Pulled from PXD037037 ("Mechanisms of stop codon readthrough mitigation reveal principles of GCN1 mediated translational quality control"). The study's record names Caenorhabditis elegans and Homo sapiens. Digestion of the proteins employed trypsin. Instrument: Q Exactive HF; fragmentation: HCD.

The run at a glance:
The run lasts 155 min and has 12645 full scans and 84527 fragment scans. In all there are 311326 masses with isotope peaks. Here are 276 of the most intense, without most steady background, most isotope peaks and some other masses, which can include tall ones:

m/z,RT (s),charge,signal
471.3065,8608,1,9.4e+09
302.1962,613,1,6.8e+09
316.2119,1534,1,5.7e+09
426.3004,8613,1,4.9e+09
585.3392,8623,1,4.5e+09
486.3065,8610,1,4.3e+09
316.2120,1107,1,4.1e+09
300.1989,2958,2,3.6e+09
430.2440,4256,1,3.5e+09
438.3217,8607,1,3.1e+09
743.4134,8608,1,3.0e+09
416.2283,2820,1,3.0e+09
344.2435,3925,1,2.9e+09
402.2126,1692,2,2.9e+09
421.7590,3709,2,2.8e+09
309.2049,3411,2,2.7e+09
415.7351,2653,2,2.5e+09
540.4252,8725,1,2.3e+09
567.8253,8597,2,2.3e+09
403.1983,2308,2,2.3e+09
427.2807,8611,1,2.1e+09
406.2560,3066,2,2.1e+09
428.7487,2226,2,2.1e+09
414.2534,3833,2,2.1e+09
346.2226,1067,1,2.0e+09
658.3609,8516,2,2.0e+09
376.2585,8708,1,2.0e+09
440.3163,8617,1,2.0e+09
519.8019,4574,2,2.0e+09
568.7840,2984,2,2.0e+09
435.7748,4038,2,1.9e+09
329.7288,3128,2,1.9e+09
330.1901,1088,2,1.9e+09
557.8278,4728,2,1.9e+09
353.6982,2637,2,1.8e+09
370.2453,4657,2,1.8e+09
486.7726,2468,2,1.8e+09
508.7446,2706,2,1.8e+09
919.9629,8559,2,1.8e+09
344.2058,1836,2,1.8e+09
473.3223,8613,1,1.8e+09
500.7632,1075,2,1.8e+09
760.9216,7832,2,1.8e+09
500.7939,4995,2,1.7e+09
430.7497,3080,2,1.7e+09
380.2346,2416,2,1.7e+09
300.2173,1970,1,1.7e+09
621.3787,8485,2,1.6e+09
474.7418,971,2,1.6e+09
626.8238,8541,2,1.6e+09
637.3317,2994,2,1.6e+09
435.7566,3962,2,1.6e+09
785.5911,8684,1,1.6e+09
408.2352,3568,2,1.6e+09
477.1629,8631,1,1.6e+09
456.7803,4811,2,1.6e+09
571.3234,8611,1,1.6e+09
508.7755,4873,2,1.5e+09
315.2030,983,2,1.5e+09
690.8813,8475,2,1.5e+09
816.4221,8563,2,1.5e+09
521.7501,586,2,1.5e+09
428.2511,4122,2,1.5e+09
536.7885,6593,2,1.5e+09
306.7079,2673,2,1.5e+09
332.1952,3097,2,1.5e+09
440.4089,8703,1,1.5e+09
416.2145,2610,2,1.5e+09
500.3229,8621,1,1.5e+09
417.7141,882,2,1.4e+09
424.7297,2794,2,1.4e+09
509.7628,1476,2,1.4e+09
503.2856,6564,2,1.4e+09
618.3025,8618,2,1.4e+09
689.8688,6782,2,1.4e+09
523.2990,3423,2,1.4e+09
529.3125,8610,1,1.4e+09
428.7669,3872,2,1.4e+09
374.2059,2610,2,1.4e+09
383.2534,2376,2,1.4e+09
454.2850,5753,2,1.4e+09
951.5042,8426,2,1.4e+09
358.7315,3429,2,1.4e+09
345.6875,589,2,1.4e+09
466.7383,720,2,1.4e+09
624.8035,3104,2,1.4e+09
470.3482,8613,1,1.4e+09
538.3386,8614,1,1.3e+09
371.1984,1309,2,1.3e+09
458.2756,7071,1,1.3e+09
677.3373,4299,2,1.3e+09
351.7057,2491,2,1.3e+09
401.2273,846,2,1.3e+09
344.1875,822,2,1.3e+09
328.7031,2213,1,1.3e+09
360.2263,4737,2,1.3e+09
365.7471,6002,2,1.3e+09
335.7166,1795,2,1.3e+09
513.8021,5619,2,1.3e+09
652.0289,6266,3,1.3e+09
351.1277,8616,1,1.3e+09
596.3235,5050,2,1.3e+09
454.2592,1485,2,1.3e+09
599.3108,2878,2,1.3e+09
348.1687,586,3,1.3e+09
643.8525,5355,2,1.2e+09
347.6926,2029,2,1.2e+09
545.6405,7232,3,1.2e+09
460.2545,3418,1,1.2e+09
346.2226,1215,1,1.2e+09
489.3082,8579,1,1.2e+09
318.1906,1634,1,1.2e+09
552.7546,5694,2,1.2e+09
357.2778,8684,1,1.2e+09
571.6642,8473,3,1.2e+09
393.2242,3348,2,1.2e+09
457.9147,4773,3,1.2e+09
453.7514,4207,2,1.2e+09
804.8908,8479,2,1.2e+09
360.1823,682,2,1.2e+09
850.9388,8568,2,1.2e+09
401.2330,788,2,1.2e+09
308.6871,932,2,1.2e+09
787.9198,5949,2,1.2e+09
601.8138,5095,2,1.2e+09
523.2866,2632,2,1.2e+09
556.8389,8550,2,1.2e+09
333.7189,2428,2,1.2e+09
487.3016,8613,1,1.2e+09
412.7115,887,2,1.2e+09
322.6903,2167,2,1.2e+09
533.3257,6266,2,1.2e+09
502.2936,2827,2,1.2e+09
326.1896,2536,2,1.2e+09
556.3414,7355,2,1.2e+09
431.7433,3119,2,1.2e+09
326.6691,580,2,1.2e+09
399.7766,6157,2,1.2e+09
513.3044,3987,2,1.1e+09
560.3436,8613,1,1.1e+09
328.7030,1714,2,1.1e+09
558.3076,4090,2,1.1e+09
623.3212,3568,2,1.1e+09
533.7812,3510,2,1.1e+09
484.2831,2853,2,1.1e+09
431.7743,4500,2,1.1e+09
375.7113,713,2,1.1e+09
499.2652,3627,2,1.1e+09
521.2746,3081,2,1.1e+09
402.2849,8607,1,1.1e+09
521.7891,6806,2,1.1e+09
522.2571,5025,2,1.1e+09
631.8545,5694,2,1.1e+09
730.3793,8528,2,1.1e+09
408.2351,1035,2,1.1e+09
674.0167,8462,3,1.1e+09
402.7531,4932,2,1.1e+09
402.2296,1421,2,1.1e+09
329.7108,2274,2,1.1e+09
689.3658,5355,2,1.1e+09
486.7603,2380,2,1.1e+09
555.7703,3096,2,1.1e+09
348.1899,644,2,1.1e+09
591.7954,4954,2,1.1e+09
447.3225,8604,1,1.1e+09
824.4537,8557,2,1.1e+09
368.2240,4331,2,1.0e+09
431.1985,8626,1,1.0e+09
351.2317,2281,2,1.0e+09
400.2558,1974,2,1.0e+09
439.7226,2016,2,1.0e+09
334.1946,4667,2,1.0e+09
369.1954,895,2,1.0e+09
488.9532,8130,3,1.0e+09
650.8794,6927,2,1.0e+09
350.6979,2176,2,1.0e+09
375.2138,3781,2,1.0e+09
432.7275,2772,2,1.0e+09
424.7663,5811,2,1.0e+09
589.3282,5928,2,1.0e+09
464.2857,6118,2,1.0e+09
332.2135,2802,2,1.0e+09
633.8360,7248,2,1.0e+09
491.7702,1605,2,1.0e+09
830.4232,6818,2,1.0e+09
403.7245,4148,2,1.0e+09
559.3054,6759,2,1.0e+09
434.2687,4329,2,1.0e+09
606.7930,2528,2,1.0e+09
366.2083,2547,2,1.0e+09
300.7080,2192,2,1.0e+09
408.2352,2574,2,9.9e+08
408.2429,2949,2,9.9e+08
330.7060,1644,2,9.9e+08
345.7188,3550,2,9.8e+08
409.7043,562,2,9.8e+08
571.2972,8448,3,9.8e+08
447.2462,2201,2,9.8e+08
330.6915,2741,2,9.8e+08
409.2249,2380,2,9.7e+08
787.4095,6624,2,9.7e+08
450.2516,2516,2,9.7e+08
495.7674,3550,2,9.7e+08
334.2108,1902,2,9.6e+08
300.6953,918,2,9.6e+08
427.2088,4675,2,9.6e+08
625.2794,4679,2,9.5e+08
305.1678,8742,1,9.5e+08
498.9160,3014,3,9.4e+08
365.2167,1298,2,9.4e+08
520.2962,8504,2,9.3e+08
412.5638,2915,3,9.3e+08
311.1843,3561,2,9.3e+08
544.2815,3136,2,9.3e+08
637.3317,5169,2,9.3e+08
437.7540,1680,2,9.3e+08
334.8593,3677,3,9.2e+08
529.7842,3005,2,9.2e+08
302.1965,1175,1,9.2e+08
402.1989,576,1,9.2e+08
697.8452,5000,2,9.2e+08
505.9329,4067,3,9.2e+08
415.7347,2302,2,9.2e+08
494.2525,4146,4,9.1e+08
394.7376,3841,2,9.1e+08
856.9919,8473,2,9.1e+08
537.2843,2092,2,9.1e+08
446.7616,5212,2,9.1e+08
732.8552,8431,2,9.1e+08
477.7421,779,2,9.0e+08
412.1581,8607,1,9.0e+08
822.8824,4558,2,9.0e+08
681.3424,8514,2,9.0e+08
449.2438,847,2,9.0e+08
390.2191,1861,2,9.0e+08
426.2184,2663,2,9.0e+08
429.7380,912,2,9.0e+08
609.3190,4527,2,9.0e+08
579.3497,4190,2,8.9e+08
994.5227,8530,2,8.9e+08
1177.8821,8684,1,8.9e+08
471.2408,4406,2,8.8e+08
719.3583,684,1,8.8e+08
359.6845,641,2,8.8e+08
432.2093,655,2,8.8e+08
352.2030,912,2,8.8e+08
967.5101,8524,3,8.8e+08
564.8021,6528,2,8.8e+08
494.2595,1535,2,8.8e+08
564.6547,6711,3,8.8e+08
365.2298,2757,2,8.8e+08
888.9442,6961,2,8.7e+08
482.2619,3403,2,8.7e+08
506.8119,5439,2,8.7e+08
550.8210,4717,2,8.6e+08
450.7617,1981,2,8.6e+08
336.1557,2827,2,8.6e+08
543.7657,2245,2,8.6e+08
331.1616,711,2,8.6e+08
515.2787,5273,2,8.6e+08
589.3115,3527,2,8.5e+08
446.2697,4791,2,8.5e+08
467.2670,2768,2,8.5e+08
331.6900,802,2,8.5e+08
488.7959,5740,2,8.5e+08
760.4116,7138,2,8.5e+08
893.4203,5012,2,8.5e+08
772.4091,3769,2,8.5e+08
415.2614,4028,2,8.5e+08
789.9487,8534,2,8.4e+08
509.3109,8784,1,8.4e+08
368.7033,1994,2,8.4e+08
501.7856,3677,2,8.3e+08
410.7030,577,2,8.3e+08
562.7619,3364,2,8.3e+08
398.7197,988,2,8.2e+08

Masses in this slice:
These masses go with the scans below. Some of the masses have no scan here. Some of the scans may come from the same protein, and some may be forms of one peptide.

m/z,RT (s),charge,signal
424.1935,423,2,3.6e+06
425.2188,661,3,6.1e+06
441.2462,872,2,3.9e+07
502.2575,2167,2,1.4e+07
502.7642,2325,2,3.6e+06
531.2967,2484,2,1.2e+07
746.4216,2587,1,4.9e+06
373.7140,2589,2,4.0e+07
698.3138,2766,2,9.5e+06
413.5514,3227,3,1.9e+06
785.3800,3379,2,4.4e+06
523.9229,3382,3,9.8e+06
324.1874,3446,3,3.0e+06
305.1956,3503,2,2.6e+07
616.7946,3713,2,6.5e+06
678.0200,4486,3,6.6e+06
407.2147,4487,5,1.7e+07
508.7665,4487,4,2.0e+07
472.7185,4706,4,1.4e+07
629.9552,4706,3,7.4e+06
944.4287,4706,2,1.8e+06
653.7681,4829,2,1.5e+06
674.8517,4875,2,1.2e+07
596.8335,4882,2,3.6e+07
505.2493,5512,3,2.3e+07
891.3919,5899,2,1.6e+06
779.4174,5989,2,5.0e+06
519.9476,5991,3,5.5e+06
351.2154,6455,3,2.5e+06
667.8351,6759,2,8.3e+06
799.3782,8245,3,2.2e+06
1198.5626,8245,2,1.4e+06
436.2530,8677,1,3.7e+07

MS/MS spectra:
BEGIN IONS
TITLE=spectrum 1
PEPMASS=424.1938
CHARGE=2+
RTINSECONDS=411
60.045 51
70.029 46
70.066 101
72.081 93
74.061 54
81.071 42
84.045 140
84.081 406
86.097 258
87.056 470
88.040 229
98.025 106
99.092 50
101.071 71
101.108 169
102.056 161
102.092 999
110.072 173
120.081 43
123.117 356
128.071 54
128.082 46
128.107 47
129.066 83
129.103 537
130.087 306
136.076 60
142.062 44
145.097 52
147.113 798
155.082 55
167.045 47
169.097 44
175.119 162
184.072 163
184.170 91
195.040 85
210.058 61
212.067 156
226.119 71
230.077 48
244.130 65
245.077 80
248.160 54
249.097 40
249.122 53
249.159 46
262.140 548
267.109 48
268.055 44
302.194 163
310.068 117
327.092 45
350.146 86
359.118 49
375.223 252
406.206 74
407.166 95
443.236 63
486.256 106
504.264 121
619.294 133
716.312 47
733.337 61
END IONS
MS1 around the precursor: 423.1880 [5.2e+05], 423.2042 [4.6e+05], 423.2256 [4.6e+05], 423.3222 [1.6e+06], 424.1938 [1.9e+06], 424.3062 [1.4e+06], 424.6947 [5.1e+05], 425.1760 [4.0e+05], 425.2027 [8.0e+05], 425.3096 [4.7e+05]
ID: NNDELDK, probability 0.99
From: Rootletin-like coiled-coil domain-containing protein (lfi-1, H2L0I4)
What each peak is:
147.113  y(1)
262.140  y(2)
375.223  y(3)
504.264  y(4)
619.294  y(5)
733.337  y(6)
129.103  y(1)-H2O
130.087  y(1)-NH3
244.130  y(2)-H2O
486.256  y(4)-H2O
716.312  y(6)-NH3
212.067  b(2)-NH3
327.092  b(3)-NH3
87.056  a(1)
359.118  internal-NDE
84.045  imm. E-H2O
84.081  imm. K-NH3
86.097  imm. L/I
88.040  imm. D
101.108  imm. K
102.056  imm. E

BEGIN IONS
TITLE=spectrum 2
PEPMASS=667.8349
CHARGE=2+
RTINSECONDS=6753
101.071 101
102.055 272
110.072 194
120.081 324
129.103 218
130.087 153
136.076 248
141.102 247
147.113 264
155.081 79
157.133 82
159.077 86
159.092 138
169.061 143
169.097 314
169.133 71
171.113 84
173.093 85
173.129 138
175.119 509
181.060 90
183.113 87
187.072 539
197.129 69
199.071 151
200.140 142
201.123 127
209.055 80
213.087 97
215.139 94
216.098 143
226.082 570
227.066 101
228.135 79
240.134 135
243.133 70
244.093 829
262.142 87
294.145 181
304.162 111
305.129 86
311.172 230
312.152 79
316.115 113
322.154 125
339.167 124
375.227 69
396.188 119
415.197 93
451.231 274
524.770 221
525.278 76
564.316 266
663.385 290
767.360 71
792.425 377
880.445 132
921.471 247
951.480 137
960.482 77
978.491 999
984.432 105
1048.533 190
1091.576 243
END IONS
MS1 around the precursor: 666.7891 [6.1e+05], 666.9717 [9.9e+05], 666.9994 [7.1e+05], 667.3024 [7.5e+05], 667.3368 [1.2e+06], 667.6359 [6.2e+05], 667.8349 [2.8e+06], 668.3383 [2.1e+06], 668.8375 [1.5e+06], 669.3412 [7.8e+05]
ID: ENIGEEVLFER, probability 0.99
From: CRAL-TRIO domain-containing protein (ctg-2, Q22467)
What each peak is:
175.119  y(1)
304.162  y(2)
451.231  y(3)
564.316  y(4)
663.385  y(5)
792.425  y(6)
921.471  y(7)
978.491  y(8)
1091.576  y(9)
244.093  b(2)
960.482  y(8)-H2O
226.082  b(2)-H2O
227.066  b(2)-NH3
339.167  b(3)-H2O
396.188  b(4)-H2O
102.055  a(1)
216.098  a(2)
159.077  internal-GE-CO
169.061  internal-GE-H2O
171.113  internal-IG
187.072  internal-GE
200.140  internal-NI-CO
228.135  internal-NI
316.115  internal-GEE
120.081  imm. F

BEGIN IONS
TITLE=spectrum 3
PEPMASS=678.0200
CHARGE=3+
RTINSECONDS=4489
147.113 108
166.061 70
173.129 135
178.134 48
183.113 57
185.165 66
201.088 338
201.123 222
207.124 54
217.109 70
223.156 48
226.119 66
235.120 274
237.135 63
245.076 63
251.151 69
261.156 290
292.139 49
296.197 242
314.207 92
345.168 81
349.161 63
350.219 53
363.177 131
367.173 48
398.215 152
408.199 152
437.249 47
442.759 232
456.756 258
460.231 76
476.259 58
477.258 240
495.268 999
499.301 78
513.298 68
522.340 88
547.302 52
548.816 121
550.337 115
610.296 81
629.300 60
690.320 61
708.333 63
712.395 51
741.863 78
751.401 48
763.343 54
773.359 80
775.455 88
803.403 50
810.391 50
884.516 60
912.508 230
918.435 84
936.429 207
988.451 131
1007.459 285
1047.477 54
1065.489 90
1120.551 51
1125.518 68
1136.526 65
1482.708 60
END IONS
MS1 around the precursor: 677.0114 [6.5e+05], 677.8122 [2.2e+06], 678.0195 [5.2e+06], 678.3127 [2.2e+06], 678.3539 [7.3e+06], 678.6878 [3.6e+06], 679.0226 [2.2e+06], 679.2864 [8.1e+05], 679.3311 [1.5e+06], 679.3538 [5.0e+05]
ID: LSLVHPQHIAYYDPHGGK, probability 0.99
From: Glutamine synthetase (gln-3, Q9U307)
What each peak is:
147.113  y(1)
261.156  y(3)
398.215  y(4)
495.268  y(5)
610.296  y(6)
773.359  y(7)
936.429  y(8)
1007.459  y(9)
1120.551  y(10)
629.300  y(11)²⁺
1482.708  y(13)
741.863  y(13)²⁺
810.391  y(14)²⁺
201.123  b(2)
314.207  b(3)
550.337  b(5)
775.455  b(7)
912.508  b(8)
456.756  b(8)²⁺
513.298  b(9)²⁺
548.816  b(10)²⁺
183.113  b(2)-H2O
296.197  b(3)-H2O
173.129  a(2)
522.340  a(5)
884.516  a(8)
207.124  internal-HP-CO
223.156  internal-HI-CO
226.119  internal-PQ
235.120  internal-HP
237.135  internal-VH
251.151  internal-HI
292.139  internal-PHG
349.161  internal-PHGG
350.219  internal-LVH
363.177  internal-HPQ
437.249  internal-SLVH
476.259  internal-PQHI
547.302  internal-PQHIA

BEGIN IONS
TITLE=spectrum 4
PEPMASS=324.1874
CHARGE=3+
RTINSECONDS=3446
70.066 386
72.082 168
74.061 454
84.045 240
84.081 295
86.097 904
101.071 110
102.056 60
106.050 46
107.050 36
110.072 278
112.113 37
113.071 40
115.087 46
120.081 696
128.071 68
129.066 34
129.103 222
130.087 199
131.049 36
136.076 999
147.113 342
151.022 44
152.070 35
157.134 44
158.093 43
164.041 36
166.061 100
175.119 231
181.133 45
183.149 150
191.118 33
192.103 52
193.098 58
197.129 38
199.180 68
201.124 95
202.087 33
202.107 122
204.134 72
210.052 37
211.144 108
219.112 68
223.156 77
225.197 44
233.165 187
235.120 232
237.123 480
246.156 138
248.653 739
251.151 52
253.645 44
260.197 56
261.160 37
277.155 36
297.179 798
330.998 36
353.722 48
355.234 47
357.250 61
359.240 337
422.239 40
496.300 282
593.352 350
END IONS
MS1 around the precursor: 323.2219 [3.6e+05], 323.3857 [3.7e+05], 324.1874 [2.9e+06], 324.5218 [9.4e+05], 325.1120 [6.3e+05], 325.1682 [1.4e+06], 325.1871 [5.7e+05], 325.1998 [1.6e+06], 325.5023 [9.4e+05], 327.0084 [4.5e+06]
ID: TYLPHIAR, probability 0.99
From: Surfeit locus protein 4 homolog (sft-4, Q18864)
What each peak is:
175.119  y(1)
246.156  y(2)
359.240  y(3)
496.300  y(4)
248.653  y(4)²⁺
593.352  y(5)
297.179  y(5)²⁺
353.722  y(6)²⁺
158.093  y(1)-NH3
74.061  a(1)
237.123  a(2)
183.149  internal-LP-CO
211.144  internal-LP
223.156  internal-HI-CO
235.120  internal-PH
251.151  internal-HI
277.155  internal-YL
70.066  imm. P
86.097  imm. L/I
110.072  imm. H
136.076  imm. Y

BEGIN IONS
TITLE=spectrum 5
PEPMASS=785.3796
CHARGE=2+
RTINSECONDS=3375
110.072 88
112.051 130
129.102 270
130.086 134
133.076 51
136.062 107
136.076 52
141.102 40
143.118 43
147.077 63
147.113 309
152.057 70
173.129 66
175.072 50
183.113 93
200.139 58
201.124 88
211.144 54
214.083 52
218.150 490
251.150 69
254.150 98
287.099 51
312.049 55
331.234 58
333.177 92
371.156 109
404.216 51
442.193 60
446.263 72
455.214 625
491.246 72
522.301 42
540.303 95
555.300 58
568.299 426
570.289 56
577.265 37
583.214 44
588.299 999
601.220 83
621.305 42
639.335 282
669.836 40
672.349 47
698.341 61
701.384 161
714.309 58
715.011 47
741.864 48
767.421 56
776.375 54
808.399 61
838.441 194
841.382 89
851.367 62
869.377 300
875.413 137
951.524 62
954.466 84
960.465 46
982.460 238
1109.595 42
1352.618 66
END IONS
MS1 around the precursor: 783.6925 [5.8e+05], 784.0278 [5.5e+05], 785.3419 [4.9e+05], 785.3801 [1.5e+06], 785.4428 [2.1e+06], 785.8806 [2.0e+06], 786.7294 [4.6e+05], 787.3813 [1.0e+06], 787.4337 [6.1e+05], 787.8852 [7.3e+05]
ID: SSGGGDGTIHIPSADAK, probability 0.99
From: Rootletin-like coiled-coil domain-containing protein (lfi-1, H2L0I4)
What each peak is:
147.113  y(1)
218.150  y(2)
333.177  y(3)
404.216  y(4)
491.246  y(5)
588.299  y(6)
701.384  y(7)
838.441  y(8)
951.524  y(9)
1109.595  y(11)
555.300  y(11)²⁺
669.836  y(14)²⁺
698.341  y(15)²⁺
741.864  y(16)²⁺
175.072  b(2)
869.377  b(10)
982.460  b(11)
1352.618  b(15)
129.102  y(1)-H2O
130.086  y(1)-NH3
200.139  y(2)-H2O
201.124  y(2)-NH3
570.289  y(6)-H2O
214.083  b(3)-H2O
601.220  b(8)-H2O
714.309  b(9)-H2O
851.367  b(10)-H2O
147.077  a(2)
841.382  a(10)
954.466  a(11)
776.375  precursor-H2O²⁺
211.144  internal-IP
251.150  internal-IH
287.099  internal-GGGD
371.156  internal-PSAD
442.193  internal-PSADA
110.072  imm. H

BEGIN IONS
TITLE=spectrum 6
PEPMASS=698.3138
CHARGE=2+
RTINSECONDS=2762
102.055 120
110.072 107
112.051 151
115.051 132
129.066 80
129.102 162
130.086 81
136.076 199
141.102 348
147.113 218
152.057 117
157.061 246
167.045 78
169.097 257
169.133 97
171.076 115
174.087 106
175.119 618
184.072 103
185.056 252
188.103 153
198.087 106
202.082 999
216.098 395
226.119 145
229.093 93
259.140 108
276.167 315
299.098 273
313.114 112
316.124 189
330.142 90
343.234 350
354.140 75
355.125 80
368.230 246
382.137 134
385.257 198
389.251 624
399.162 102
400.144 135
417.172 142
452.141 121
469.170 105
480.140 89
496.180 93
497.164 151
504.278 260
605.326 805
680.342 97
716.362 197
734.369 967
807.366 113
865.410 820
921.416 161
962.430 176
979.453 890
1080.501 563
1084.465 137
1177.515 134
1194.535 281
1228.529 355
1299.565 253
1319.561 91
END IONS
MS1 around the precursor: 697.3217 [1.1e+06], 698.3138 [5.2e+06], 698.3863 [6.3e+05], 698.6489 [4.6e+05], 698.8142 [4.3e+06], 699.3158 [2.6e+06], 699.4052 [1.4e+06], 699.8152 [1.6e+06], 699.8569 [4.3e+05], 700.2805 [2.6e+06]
ID: SNNTNMETDLTR, probability 0.99
From: Rootletin-like coiled-coil domain-containing protein (lfi-1, H2L0I4)
What each peak is:
175.119  y(1)
276.167  y(2)
389.251  y(3)
504.278  y(4)
605.326  y(5)
734.369  y(6)
865.410  y(7)
979.453  y(8)
1080.501  y(9)
1194.535  y(10)
202.082  b(2)
316.124  b(3)
417.172  b(4)
259.140  y(2)-NH3
716.362  y(6)-H2O
962.430  y(8)-NH3
1177.515  y(10)-NH3
184.072  b(2)-H2O
185.056  b(2)-NH3
299.098  b(3)-NH3
399.162  b(4)-H2O
400.144  b(4)-NH3
174.087  a(2)
188.103  internal-NT-CO
198.087  internal-NT-H2O
216.098  internal-NT
229.093  internal-NN
330.142  internal-NNT
102.055  imm. E

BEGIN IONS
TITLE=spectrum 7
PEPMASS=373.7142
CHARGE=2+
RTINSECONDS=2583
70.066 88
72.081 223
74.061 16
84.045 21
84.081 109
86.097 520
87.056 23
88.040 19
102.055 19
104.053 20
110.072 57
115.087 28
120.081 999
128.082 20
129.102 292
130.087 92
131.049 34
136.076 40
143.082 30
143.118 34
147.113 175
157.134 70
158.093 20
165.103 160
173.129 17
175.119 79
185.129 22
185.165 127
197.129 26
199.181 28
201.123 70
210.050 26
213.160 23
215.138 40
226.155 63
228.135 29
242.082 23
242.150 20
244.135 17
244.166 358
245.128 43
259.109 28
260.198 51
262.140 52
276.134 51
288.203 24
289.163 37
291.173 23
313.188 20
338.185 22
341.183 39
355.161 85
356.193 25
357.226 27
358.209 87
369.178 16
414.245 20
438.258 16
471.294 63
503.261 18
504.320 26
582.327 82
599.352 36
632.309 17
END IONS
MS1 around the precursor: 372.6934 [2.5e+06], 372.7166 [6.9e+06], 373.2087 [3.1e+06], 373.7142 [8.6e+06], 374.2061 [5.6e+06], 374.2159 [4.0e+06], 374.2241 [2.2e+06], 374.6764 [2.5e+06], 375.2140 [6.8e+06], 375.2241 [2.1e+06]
ID: GAFLGGPK, probability 0.85
From: Protein Scribble homolog let-413 (let-413, O61967)
What each peak is:
147.113  y(1)
244.166  y(2)
358.209  y(4)
471.294  y(5)
276.134  b(3)
503.261  b(6)
129.102  y(1)-H2O
130.087  y(1)-NH3
226.155  y(2)-H2O
341.183  y(4)-NH3
228.135  internal-LGG
70.066  imm. P
84.081  imm. K-NH3
86.097  imm. L/I
120.081  imm. F

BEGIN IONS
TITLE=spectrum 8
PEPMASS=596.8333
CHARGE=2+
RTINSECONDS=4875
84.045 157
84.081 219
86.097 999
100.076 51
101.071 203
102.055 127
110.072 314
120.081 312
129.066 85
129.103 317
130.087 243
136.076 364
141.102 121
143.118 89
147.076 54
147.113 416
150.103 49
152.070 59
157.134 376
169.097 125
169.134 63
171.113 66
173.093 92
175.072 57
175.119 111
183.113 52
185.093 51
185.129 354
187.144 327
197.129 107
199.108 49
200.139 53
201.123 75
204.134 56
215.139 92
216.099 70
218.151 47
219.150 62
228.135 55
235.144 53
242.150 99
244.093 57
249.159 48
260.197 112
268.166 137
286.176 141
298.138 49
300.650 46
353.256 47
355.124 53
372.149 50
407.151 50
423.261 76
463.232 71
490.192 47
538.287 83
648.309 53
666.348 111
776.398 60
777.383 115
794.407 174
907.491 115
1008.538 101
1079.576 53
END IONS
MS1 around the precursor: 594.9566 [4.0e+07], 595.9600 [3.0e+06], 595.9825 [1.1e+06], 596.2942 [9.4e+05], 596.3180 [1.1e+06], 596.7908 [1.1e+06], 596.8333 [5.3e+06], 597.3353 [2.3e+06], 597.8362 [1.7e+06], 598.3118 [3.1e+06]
ID: LATLQQDYIK, probability 0.99
From: Rootletin-like coiled-coil domain-containing protein (lfi-1, H2L0I4)
What each peak is:
147.113  y(1)
260.197  y(2)
423.261  y(3)
538.287  y(4)
666.348  y(5)
794.407  y(6)
907.491  y(7)
1008.538  y(8)
1079.576  y(9)
185.129  b(2)
286.176  b(3)
129.103  y(1)-H2O
130.087  y(1)-NH3
776.398  y(6)-H2O
777.383  y(6)-NH3
268.166  b(3)-H2O
157.134  a(2)
173.093  internal-AT
187.144  internal-TL-CO
197.129  internal-TL-H2O
215.139  internal-TL
216.099  internal-QD-CO
242.150  internal-LQ
244.093  internal-QD
84.045  imm. Q-NH3
84.081  imm. K-NH3
86.097  imm. L/I
101.071  imm. Q
136.076  imm. Y

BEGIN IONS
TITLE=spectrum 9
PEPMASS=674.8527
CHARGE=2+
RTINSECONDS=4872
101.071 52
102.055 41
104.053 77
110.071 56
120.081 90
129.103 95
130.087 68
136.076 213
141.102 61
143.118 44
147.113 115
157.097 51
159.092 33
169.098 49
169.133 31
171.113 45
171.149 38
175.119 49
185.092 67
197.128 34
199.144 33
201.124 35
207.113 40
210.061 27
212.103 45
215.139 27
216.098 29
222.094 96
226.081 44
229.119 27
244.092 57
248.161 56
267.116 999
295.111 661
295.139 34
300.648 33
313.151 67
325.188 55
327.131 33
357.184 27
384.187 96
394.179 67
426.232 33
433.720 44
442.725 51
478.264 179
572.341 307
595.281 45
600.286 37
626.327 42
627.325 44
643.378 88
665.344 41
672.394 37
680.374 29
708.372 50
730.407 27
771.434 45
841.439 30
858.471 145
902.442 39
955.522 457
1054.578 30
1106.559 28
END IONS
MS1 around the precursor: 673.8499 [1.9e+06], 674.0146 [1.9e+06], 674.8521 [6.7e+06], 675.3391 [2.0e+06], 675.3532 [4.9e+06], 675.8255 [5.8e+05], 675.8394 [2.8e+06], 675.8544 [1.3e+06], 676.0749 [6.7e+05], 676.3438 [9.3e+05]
ID: MYVPSQAPNITK, probability 0.99
From: Glutamine synthetase (gln-3, Q9U307)
What each peak is:
147.113  y(1)
248.161  y(2)
572.341  y(5)
643.378  y(6)
771.434  y(7)
858.471  y(8)
955.522  y(9)
478.264  y(9)²⁺
295.111  b(2)
394.179  b(3)
129.103  y(1)-H2O
130.087  y(1)-NH3
841.439  y(8)-NH3
267.116  a(2)
141.102  internal-AP-CO
157.097  internal-PS-CO
169.098  internal-AP
169.133  internal-VP-CO
185.092  internal-PS
197.128  internal-VP
212.103  internal-PN
215.139  internal-IT
216.098  internal-SQ
295.139  internal-PSQ-H2O
313.151  internal-PSQ
325.188  internal-PNI
384.187  internal-PSQA
426.232  internal-PNIT
595.281  internal-PSQAPN
101.071  imm. Q
104.053  imm. M
136.076  imm. Y

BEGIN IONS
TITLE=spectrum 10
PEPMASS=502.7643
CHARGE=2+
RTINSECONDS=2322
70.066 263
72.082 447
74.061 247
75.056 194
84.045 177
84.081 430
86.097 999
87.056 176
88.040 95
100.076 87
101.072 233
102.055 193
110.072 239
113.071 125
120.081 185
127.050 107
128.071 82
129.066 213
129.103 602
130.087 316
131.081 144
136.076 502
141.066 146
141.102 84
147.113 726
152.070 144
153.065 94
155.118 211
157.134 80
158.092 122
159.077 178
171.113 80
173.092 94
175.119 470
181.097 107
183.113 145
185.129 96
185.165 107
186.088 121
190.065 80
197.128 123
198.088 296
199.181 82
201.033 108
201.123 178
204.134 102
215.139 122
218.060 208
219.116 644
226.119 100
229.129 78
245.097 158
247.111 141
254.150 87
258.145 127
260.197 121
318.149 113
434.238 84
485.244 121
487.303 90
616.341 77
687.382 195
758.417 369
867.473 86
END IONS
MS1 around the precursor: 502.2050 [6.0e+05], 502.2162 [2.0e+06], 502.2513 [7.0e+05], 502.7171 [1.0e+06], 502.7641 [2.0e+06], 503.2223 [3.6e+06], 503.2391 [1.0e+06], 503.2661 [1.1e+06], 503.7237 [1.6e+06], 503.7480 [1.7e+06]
ID: M[+15.9949]VAAELQAR, probability 0.99
From: Rootletin-like coiled-coil domain-containing protein (lfi-1, H2L0I4)
What each peak is:
175.119  y(1)
487.303  y(4)
616.341  y(5)
687.382  y(6)
758.417  y(7)
247.111  b(2)
318.149  b(3)
158.092  y(1)-NH3
229.129  y(2)-NH3
183.113  b(2)-CH4SO
254.150  b(3)-CH4SO
219.116  a(2)
72.082  imm. V
84.045  imm. E-H2O
86.097  imm. L/I
101.072  imm. Q
102.055  imm. E

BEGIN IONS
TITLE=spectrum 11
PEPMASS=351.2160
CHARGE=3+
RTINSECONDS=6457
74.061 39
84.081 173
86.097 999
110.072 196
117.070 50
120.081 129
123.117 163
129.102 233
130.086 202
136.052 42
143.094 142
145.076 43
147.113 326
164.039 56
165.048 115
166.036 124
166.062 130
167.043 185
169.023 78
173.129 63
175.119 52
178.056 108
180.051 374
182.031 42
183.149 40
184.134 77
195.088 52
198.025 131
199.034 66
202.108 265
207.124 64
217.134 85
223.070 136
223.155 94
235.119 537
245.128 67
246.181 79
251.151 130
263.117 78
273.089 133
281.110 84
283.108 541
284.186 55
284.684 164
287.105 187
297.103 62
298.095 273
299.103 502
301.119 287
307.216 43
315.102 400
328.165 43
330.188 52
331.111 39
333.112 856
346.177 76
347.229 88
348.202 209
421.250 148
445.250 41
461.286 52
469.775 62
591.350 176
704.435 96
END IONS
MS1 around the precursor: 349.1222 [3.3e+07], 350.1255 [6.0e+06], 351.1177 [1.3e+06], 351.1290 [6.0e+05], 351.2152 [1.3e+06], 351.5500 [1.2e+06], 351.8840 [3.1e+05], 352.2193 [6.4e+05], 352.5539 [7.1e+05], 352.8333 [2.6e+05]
ID: LPHLPFTVK, probability 0.99
From: Protein Scribble homolog let-413 (let-413, O61967)
What each peak is:
147.113  y(1)
74.061  y(1)²⁺
246.181  y(2)
347.229  y(3)
591.350  y(5)
704.435  y(6)
421.250  y(7)²⁺
469.775  y(8)²⁺
348.202  b(3)
461.286  b(4)
129.102  y(1)-H2O
130.086  y(1)-NH3
330.188  b(3)-H2O
183.149  a(2)
328.165  internal-PFT-H2O
346.177  internal-PFT
84.081  imm. K-NH3
86.097  imm. L/I
110.072  imm. H
120.081  imm. F

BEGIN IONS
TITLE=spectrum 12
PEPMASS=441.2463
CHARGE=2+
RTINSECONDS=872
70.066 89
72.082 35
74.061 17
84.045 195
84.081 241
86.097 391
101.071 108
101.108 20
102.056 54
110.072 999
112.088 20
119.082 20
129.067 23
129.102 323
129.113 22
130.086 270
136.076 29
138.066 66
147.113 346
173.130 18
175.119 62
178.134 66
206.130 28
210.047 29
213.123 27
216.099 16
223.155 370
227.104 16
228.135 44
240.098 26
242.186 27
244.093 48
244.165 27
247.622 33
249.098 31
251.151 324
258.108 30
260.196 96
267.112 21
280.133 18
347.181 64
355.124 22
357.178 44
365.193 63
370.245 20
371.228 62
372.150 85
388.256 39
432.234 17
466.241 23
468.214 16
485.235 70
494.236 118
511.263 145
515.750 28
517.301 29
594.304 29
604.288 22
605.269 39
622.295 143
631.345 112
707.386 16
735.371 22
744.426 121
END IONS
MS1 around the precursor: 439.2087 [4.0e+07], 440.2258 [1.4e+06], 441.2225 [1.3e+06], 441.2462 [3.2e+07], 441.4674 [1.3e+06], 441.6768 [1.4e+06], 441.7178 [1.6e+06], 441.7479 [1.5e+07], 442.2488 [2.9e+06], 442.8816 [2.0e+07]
ID: HLNEQLK, probability 0.99
From: Rootletin-like coiled-coil domain-containing protein (lfi-1, H2L0I4)
What each peak is:
147.113  y(1)
260.196  y(2)
388.256  y(3)
517.301  y(4)
631.345  y(5)
744.426  y(6)
251.151  b(2)
365.193  b(3)
494.236  b(4)
247.622  b(4)²⁺
622.295  b(5)
129.102  y(1)-H2O
130.086  y(1)-NH3
242.186  y(2)-H2O
370.245  y(3)-H2O
371.228  y(3)-NH3
347.181  b(3)-H2O
604.288  b(5)-H2O
605.269  b(5)-NH3
223.155  a(2)
466.241  a(4)
594.304  a(5)
216.099  internal-NE-CO
228.135  internal-LN
240.098  internal-EQ-H2O
244.093  internal-NE
258.108  internal-EQ
357.178  internal-LNE
372.150  internal-NEQ
485.235  internal-LNEQ
84.045  imm. E-H2O
84.081  imm. K-NH3
86.097  imm. L/I
101.071  imm. Q
101.108  imm. K
102.056  imm. E
110.072  imm. H

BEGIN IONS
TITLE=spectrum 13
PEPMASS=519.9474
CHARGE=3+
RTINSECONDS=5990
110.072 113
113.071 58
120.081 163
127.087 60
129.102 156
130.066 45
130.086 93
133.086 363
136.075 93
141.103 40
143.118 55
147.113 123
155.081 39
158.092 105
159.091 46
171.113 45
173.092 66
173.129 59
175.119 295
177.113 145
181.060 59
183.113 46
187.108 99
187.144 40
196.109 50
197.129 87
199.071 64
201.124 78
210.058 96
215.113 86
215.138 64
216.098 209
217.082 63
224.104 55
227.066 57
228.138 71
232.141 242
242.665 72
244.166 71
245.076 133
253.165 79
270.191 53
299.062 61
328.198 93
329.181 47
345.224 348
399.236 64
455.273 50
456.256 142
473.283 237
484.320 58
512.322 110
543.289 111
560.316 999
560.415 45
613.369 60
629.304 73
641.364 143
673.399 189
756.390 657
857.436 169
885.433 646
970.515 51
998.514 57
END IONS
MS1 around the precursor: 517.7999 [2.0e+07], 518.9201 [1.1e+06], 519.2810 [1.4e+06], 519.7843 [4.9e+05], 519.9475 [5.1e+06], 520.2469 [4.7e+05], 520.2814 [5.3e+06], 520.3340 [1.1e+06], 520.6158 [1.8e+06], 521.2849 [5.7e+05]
ID: IRELEDELSQIGR, probability 0.99
From: Rootletin-like coiled-coil domain-containing protein (lfi-1, H2L0I4)
What each peak is:
175.119  y(1)
232.141  y(2)
345.224  y(3)
473.283  y(4)
560.316  y(5)
673.399  y(6)
270.191  b(2)
399.236  b(3)
512.322  b(4)
641.364  b(5)
756.390  b(6)
885.433  b(7)
998.514  b(8)
158.092  y(1)-NH3
215.113  y(2)-NH3
328.198  y(3)-NH3
455.273  y(4)-H2O
456.256  y(4)-NH3
543.289  y(5)-NH3
253.165  b(2)-NH3
127.087  b(2)-NH3²⁺
613.369  a(5)
857.436  a(7)
970.515  a(8)
143.118  internal-IG-CO
171.113  internal-IG
173.129  internal-LS-CO
183.113  internal-LS-H2O
201.124  internal-LS
216.098  internal-SQ
217.082  internal-ED-CO
227.066  internal-ED-H2O
245.076  internal-ED
329.181  internal-LSQ

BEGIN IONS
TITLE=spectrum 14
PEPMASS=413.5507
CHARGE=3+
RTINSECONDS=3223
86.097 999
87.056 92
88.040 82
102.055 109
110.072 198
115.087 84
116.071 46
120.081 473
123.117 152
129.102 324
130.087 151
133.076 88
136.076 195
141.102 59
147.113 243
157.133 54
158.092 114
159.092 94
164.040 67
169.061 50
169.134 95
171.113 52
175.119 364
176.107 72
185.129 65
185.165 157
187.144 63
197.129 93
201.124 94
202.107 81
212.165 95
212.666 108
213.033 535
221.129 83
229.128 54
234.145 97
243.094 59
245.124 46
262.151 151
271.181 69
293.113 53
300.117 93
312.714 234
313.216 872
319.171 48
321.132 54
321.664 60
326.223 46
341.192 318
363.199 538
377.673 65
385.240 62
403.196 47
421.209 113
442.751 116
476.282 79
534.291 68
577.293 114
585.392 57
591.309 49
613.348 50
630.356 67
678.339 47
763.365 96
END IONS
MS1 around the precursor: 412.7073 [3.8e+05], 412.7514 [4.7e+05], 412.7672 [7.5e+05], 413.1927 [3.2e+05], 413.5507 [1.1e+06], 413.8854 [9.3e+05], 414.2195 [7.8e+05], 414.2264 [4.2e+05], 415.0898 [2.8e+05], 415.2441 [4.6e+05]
ID: KYEINDLTSR, probability 0.99
From: Rootletin-like coiled-coil domain-containing protein (lfi-1, H2L0I4)
What each peak is:
175.119  y(1)
262.151  y(2)
363.199  y(3)
476.282  y(4)
591.309  y(5)
421.209  b(3)
534.291  b(4)
763.365  b(6)
158.092  y(1)-NH3
245.124  y(2)-NH3
403.196  b(3)-H2O
86.097  imm. L/I
87.056  imm. N
88.040  imm. D
102.055  imm. E
136.076  imm. Y

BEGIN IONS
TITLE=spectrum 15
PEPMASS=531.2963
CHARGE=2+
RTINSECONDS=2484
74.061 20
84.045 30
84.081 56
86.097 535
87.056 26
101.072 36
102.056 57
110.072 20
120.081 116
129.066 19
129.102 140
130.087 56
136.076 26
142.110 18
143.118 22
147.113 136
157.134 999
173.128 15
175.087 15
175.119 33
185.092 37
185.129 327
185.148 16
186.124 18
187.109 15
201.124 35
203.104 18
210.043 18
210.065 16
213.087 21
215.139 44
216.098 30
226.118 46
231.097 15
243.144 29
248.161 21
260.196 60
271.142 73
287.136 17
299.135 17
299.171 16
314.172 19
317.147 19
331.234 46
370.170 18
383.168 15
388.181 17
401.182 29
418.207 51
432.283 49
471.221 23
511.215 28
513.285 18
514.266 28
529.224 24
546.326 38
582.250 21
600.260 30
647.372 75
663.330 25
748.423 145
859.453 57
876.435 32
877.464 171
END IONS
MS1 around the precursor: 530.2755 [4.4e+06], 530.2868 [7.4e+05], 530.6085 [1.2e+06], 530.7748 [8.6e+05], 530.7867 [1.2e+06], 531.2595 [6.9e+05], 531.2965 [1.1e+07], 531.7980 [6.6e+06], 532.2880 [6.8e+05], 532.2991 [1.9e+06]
ID: ALETTNTALK, probability 0.99
From: Rootletin-like coiled-coil domain-containing protein (lfi-1, H2L0I4)
What each peak is:
147.113  y(1)
260.196  y(2)
331.234  y(3)
432.283  y(4)
546.326  y(5)
647.372  y(6)
748.423  y(7)
877.464  y(8)
185.129  b(2)
314.172  b(3)
129.102  y(1)-H2O
130.087  y(1)-NH3
859.453  y(8)-H2O
157.134  a(2)
185.092  internal-TT-H2O
203.104  internal-TT
213.087  internal-ET-H2O
216.098  internal-TN
231.097  internal-ET
287.136  internal-NTA
299.135  internal-TTN-H2O
317.147  internal-TTN
388.181  internal-TNTA
74.061  imm. T
84.045  imm. E-H2O
84.081  imm. K-NH3
86.097  imm. L/I
87.056  imm. N
102.056  imm. E

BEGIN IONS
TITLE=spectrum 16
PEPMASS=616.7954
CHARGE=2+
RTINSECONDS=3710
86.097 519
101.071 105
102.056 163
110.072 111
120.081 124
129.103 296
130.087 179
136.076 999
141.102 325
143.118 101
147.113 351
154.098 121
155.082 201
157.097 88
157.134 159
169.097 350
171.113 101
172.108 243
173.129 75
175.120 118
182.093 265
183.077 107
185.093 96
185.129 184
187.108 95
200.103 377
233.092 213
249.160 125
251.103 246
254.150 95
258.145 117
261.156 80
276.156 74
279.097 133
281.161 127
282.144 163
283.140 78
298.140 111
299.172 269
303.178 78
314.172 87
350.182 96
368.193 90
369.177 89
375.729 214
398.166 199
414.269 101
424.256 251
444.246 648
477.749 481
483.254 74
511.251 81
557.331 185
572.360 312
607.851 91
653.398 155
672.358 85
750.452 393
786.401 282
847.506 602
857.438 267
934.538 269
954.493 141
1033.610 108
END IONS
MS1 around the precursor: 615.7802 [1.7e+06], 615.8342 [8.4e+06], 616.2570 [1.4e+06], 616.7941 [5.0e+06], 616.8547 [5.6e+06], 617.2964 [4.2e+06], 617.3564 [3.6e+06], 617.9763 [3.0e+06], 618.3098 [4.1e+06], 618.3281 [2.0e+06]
ID: YDPANDLPAEK, probability 0.99
From: CRAL-TRIO domain-containing protein (ctg-2, Q22467)
What each peak is:
147.113  y(1)
276.156  y(2)
444.246  y(4)
557.331  y(5)
672.358  y(6)
786.401  y(7)
857.438  y(8)
954.493  y(9)
477.749  y(9)²⁺
279.097  b(2)
129.103  y(1)-H2O
130.087  y(1)-NH3
258.145  y(2)-H2O
251.103  a(2)
283.140  internal-PAN
298.140  internal-PAE
398.166  internal-DPAN
511.251  internal-PANDL
86.097  imm. L/I
102.056  imm. E
136.076  imm. Y
Apparently also in the isolation window: QAVSPPPAAGPIK [z=2] - b(2) 200.103, b(3) 299.172, y(4) 414.269, b(5) 483.254, y(7) 653.398, y(8) 750.452, y(9) 847.506, y(10) 934.538, y(11) 1033.610

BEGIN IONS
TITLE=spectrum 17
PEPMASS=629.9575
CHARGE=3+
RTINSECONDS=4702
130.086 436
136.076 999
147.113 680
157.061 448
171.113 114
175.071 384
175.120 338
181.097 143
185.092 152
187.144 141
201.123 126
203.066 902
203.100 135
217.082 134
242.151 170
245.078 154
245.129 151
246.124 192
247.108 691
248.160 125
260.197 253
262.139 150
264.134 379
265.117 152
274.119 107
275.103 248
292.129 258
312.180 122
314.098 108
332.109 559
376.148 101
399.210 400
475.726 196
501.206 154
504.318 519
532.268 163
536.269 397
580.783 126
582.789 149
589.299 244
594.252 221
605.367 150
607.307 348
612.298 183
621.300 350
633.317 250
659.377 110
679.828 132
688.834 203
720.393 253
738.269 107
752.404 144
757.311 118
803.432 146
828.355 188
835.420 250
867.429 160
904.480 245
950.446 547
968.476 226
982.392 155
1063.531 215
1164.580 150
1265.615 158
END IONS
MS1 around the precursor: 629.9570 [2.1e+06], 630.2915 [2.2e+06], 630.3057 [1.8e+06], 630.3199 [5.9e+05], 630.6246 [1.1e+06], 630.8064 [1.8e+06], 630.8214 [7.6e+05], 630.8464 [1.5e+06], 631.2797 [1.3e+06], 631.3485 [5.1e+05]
ID: SDEYQTTIDDLAHSHR, probability 0.99
From: Rootletin-like coiled-coil domain-containing protein (lfi-1, H2L0I4)
What each peak is:
175.120  y(1)
312.180  y(2)
399.210  y(3)
536.269  y(4)
607.307  y(5)
720.393  y(6)
835.420  y(7)
950.446  y(8)
475.726  y(8)²⁺
1063.531  y(9)
532.268  y(9)²⁺
1164.580  y(10)
582.789  y(10)²⁺
1265.615  y(11)
633.317  y(11)²⁺
203.066  b(2)
332.109  b(3)
589.299  y(5)-H2O
688.834  y(12)-NH3²⁺
314.098  b(3)-H2O
175.071  a(2)
217.082  internal-DE-CO
245.078  internal-DE
264.134  internal-YQ-CO
292.129  internal-YQ
136.076  imm. Y

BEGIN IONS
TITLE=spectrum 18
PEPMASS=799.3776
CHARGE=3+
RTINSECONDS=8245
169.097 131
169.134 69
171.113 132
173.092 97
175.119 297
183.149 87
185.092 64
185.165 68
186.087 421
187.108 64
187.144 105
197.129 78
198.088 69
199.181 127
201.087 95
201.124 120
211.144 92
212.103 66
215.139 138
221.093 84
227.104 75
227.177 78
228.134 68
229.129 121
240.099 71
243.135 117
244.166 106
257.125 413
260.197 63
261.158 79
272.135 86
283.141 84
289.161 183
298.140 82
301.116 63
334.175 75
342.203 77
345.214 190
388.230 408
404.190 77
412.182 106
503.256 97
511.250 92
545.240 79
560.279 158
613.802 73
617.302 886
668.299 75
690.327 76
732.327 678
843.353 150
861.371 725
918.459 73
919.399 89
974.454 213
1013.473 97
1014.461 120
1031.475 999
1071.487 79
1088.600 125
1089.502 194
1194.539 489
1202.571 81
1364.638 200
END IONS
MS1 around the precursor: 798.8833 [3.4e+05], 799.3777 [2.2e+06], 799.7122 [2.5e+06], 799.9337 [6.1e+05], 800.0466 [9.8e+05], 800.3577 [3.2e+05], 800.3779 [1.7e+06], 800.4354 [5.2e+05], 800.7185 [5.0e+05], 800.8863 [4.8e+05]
ID: NAAFSAGAGDGLGLYGLEDGGDVNR, probability 0.99
From: Rootletin-like coiled-coil domain-containing protein (lfi-1, H2L0I4)
What each peak is:
175.119  y(1)
289.161  y(2)
388.230  y(3)
503.256  y(4)
560.279  y(5)
617.302  y(6)
732.327  y(7)
861.371  y(8)
974.454  y(9)
1031.475  y(10)
1194.539  y(11)
1364.638  y(13)
186.087  b(2)
257.125  b(3)
404.190  b(4)
690.327  b(8)
919.399  b(11)
1089.502  b(13)
1202.571  b(14)
272.135  y(2)-NH3
843.353  y(8)-H2O
1013.473  y(10)-H2O
240.099  b(3)-NH3
545.240  b(6)-NH3
1014.461  b(12)-H2O
1071.487  b(13)-H2O
229.129  a(3)
171.113  internal-GL
215.139  internal-LE-CO
221.093  internal-YG
228.134  internal-GLG
243.135  internal-LE
301.116  internal-GAGD
334.175  internal-GLY

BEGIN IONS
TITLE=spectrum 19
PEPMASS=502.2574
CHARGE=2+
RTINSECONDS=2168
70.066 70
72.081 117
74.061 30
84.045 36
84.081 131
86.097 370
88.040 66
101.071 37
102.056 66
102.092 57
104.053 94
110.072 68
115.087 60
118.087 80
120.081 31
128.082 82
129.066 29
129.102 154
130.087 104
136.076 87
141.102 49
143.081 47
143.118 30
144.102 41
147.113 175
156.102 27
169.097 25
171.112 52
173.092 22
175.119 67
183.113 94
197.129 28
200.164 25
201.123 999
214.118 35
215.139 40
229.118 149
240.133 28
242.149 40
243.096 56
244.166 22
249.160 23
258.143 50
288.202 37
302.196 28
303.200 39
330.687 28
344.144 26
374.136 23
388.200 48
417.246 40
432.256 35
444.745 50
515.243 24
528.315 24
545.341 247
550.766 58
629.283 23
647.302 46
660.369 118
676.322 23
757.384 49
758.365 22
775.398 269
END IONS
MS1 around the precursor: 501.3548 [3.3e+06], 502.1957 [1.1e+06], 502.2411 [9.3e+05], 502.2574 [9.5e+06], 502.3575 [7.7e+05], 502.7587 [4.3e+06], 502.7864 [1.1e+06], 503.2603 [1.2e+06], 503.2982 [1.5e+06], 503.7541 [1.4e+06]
ID: DLDDLREK, probability 0.99
From: Rootletin-like coiled-coil domain-containing protein (lfi-1, H2L0I4)
What each peak is:
147.113  y(1)
432.256  y(3)
545.341  y(4)
660.369  y(5)
330.687  y(5)²⁺
775.398  y(6)
388.200  y(6)²⁺
444.745  y(7)²⁺
229.118  b(2)
344.144  b(3)
129.102  y(1)-H2O
130.087  y(1)-NH3
258.143  y(2)-H2O
528.315  y(4)-NH3
757.384  y(6)-H2O
758.365  y(6)-NH3
88.040  a(1)
201.123  a(2)
84.045  imm. E-H2O
84.081  imm. K-NH3
86.097  imm. L/I
102.056  imm. E

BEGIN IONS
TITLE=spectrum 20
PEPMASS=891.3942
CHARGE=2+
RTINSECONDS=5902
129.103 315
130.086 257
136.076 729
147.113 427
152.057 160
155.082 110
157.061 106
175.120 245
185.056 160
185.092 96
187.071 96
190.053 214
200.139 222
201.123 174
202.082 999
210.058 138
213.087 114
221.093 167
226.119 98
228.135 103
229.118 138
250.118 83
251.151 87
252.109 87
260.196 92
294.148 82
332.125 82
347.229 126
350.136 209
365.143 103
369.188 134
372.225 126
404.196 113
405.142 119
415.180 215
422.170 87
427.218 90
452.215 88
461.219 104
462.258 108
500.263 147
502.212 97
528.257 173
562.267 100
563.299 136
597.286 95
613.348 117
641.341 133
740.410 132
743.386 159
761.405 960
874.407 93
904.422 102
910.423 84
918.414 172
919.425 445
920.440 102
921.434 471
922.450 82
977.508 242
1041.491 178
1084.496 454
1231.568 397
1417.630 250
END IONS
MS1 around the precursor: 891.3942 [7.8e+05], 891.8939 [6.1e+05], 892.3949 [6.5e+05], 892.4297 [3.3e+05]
ID: SNYGEFYC[+57.0215]PTTDSLK, probability 0.99
From: Rootletin-like coiled-coil domain-containing protein (lfi-1, H2L0I4)
What each peak is:
147.113  y(1)
260.196  y(2)
347.229  y(3)
462.258  y(4)
563.299  y(5)
761.405  y(7)
921.434  y(8)
461.219  y(8)²⁺
1084.496  y(9)
1231.568  y(10)
1417.630  y(12)
202.082  b(2)
365.143  b(3)
422.170  b(4)
129.103  y(1)-H2O
130.086  y(1)-NH3
743.386  y(7)-H2O
452.215  y(8)-H2O²⁺
185.056  b(2)-NH3
405.142  b(4)-NH3
187.071  internal-GE
201.123  internal-SL
221.093  internal-YG
332.125  internal-YGE-H2O
350.136  internal-YGE
415.180  internal-PTTD
502.212  internal-PTTDS
136.076  imm. Y

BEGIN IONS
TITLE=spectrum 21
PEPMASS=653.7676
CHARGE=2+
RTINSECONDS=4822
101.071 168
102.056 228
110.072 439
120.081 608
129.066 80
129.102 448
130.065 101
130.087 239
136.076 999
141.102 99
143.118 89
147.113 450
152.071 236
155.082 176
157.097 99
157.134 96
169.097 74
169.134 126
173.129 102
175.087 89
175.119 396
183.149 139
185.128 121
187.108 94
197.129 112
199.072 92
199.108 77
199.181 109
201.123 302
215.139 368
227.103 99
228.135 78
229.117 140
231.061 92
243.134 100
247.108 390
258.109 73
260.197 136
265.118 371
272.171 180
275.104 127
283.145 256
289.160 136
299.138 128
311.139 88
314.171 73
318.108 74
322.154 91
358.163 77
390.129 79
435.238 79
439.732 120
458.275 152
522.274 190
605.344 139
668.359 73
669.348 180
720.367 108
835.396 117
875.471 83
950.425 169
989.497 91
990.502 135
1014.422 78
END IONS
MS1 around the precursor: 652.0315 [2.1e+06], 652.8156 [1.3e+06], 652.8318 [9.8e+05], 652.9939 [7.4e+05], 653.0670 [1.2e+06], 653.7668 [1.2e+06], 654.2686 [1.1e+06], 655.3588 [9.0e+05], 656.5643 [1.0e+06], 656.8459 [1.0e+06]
ID: EYDDDFSLM[+15.9949]R, probability 0.99
From: CRAL-TRIO domain-containing protein (ctg-2, Q22467)
What each peak is:
175.119  y(1)
322.154  y(2)
435.238  y(3)
522.274  y(4)
669.348  y(5)
1014.422  y(8)
458.275  y(4)-CH4SO
605.344  y(5)-CH4SO
720.367  y(6)-CH4SO
835.396  y(7)-CH4SO
950.425  y(8)-CH4SO
275.104  b(2)-H2O
390.129  b(3)-H2O
102.056  a(1)
265.118  a(2)
120.081  imm. F
136.076  imm. Y

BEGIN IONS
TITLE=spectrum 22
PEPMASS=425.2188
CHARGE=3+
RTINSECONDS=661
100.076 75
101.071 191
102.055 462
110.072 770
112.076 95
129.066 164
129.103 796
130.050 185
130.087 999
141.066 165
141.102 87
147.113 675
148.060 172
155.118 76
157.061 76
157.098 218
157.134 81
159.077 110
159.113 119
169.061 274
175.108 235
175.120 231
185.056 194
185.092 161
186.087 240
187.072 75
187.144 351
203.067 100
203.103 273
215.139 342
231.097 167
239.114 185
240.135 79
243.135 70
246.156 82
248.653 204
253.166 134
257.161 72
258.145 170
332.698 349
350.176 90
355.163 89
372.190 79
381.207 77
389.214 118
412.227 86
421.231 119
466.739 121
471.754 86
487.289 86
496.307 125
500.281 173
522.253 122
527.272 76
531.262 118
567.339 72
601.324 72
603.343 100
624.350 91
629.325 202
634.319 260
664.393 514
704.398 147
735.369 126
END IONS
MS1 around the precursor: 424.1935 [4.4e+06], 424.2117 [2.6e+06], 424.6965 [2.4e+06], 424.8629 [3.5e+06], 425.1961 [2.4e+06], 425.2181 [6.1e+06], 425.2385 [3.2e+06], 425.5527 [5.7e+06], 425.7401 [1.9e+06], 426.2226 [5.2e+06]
ID: TTETHTTINQK, probability 0.99
From: Rootletin-like coiled-coil domain-containing protein (lfi-1, H2L0I4)
What each peak is:
147.113  y(1)
389.214  y(3)
603.343  y(5)
704.398  y(6)
421.231  y(7)²⁺
471.754  y(8)²⁺
203.103  b(2)
129.103  y(1)-H2O
130.087  y(1)-NH3
257.161  y(2)-H2O
258.145  y(2)-NH3
372.190  y(3)-NH3
412.227  y(7)-H2O²⁺
527.272  y(9)-H2O²⁺
185.092  b(2)-H2O
175.108  a(2)
101.071  imm. Q
102.055  imm. E
110.072  imm. H

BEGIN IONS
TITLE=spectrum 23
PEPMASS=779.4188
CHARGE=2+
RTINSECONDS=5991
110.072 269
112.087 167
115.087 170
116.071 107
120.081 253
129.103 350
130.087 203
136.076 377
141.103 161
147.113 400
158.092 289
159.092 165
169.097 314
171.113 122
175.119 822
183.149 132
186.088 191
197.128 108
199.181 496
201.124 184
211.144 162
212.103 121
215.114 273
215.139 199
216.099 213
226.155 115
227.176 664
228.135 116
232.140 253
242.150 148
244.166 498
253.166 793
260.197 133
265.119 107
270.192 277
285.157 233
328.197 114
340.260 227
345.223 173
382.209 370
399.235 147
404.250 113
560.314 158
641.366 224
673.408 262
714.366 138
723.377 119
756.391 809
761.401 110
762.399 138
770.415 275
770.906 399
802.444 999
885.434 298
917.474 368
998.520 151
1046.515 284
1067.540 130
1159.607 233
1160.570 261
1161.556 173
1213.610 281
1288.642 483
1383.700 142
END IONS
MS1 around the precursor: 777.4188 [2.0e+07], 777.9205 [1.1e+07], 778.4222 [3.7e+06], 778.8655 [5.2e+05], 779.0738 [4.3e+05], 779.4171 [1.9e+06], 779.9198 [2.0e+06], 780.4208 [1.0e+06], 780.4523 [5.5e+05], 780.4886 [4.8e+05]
Same neutral mass as scan 13, at another charge and at about the same time. The peaks in common include that scan's b(6), b(7), b(8), y(1), y(2), y(3), y(5) and y(6).
ID: IRELEDELSQIGR, probability 0.99
From: Rootletin-like coiled-coil domain-containing protein (lfi-1, H2L0I4)
What each peak is:
175.119  y(1)
232.140  y(2)
345.223  y(3)
560.314  y(5)
673.408  y(6)
802.444  y(7)
917.474  y(8)
1046.515  y(9)
1159.607  y(10)
1288.642  y(11)
270.192  b(2)
399.235  b(3)
641.366  b(5)
756.391  b(6)
885.434  b(7)
998.520  b(8)
1213.610  b(10)
1383.700  b(12)
158.092  y(1)-NH3
215.114  y(2)-NH3
328.197  y(3)-NH3
714.366  y(12)-NH3²⁺
253.166  b(2)-NH3
382.209  b(3)-NH3
1067.540  b(9)-H2O
770.415  precursor-H2O²⁺
770.906  precursor-NH3²⁺
171.113  internal-IG
201.124  internal-LS
216.099  internal-SQ
242.150  internal-QI
112.087  imm. R-NH3

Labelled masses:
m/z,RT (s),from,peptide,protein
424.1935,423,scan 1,NNDELDK,lfi-1
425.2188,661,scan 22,TTETHTTINQK,lfi-1
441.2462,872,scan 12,HLNEQLK,lfi-1
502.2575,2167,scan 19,DLDDLREK,lfi-1
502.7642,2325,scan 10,M[+15.9949]VAAELQAR,lfi-1
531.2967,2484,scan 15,ALETTNTALK,lfi-1
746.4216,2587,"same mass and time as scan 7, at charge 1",GAFLGGPK,let-413
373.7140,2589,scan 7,GAFLGGPK,let-413
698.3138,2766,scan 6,SNNTNMETDLTR,lfi-1
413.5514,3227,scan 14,KYEINDLTSR,lfi-1
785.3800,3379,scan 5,SSGGGDGTIHIPSADAK,lfi-1
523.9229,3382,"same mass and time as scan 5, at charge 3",SSGGGDGTIHIPSADAK,lfi-1
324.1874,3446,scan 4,TYLPHIAR,sft-4
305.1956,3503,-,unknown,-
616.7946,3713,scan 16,YDPANDLPAEK,ctg-2
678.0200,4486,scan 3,LSLVHPQHIAYYDPHGGK,gln-3
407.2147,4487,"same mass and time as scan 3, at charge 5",LSLVHPQHIAYYDPHGGK,gln-3
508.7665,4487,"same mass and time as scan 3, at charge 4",LSLVHPQHIAYYDPHGGK,gln-3
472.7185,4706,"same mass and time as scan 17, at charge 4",SDEYQTTIDDLAHSHR,lfi-1
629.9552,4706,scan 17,SDEYQTTIDDLAHSHR,lfi-1
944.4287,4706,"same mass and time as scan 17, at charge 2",SDEYQTTIDDLAHSHR,lfi-1
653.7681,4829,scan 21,EYDDDFSLM[+15.9949]R,ctg-2
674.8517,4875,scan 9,MYVPSQAPNITK,gln-3
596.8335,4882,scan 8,LATLQQDYIK,lfi-1
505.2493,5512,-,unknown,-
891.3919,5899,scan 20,SNYGEFYC[+57.0215]PTTDSLK,lfi-1
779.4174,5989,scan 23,IRELEDELSQIGR,lfi-1
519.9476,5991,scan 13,IRELEDELSQIGR,lfi-1
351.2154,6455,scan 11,LPHLPFTVK,let-413
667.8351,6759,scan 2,ENIGEEVLFER,ctg-2
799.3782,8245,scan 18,NAAFSAGAGDGLGLYGLEDGGDVNR,lfi-1
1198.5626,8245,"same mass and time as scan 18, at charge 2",NAAFSAGAGDGLGLYGLEDGGDVNR,lfi-1
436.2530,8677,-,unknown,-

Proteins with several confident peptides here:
- Scans 1, 5, 6, 8, 10, 12, 13, 14, 15, 17, 18, 19, 20, 22 and 23: 14 peptides of Rootletin-like coiled-coil domain-containing protein (lfi-1, H2L0I4). These scans cover residues 78-94, 105-119, 436-460, 795-802, 876-882, 1173-1185, 1317-1326, 1418-1429, 1529-1544, 1561-1570, 1578-1587, 1763-1773, 1826-1834 and 1842-1848 of its 2392 residues.
- Scans 2, 16 and 21: 3 peptides of CRAL-TRIO domain-containing protein (ctg-2, Q22467). These scans cover residues 44-53, 251-261 and 287-297 of its 408 residues.
- Scans 3 and 9: 2 peptides of Glutamine synthetase (gln-3, Q9U307). These scans cover residues 282-299 and 376-387 of its 388 residues.
- Scans 7 and 11: 2 peptides of Protein Scribble homolog let-413 (let-413, O61967). These scans cover residues 370-378 and 439-446 of its 699 residues.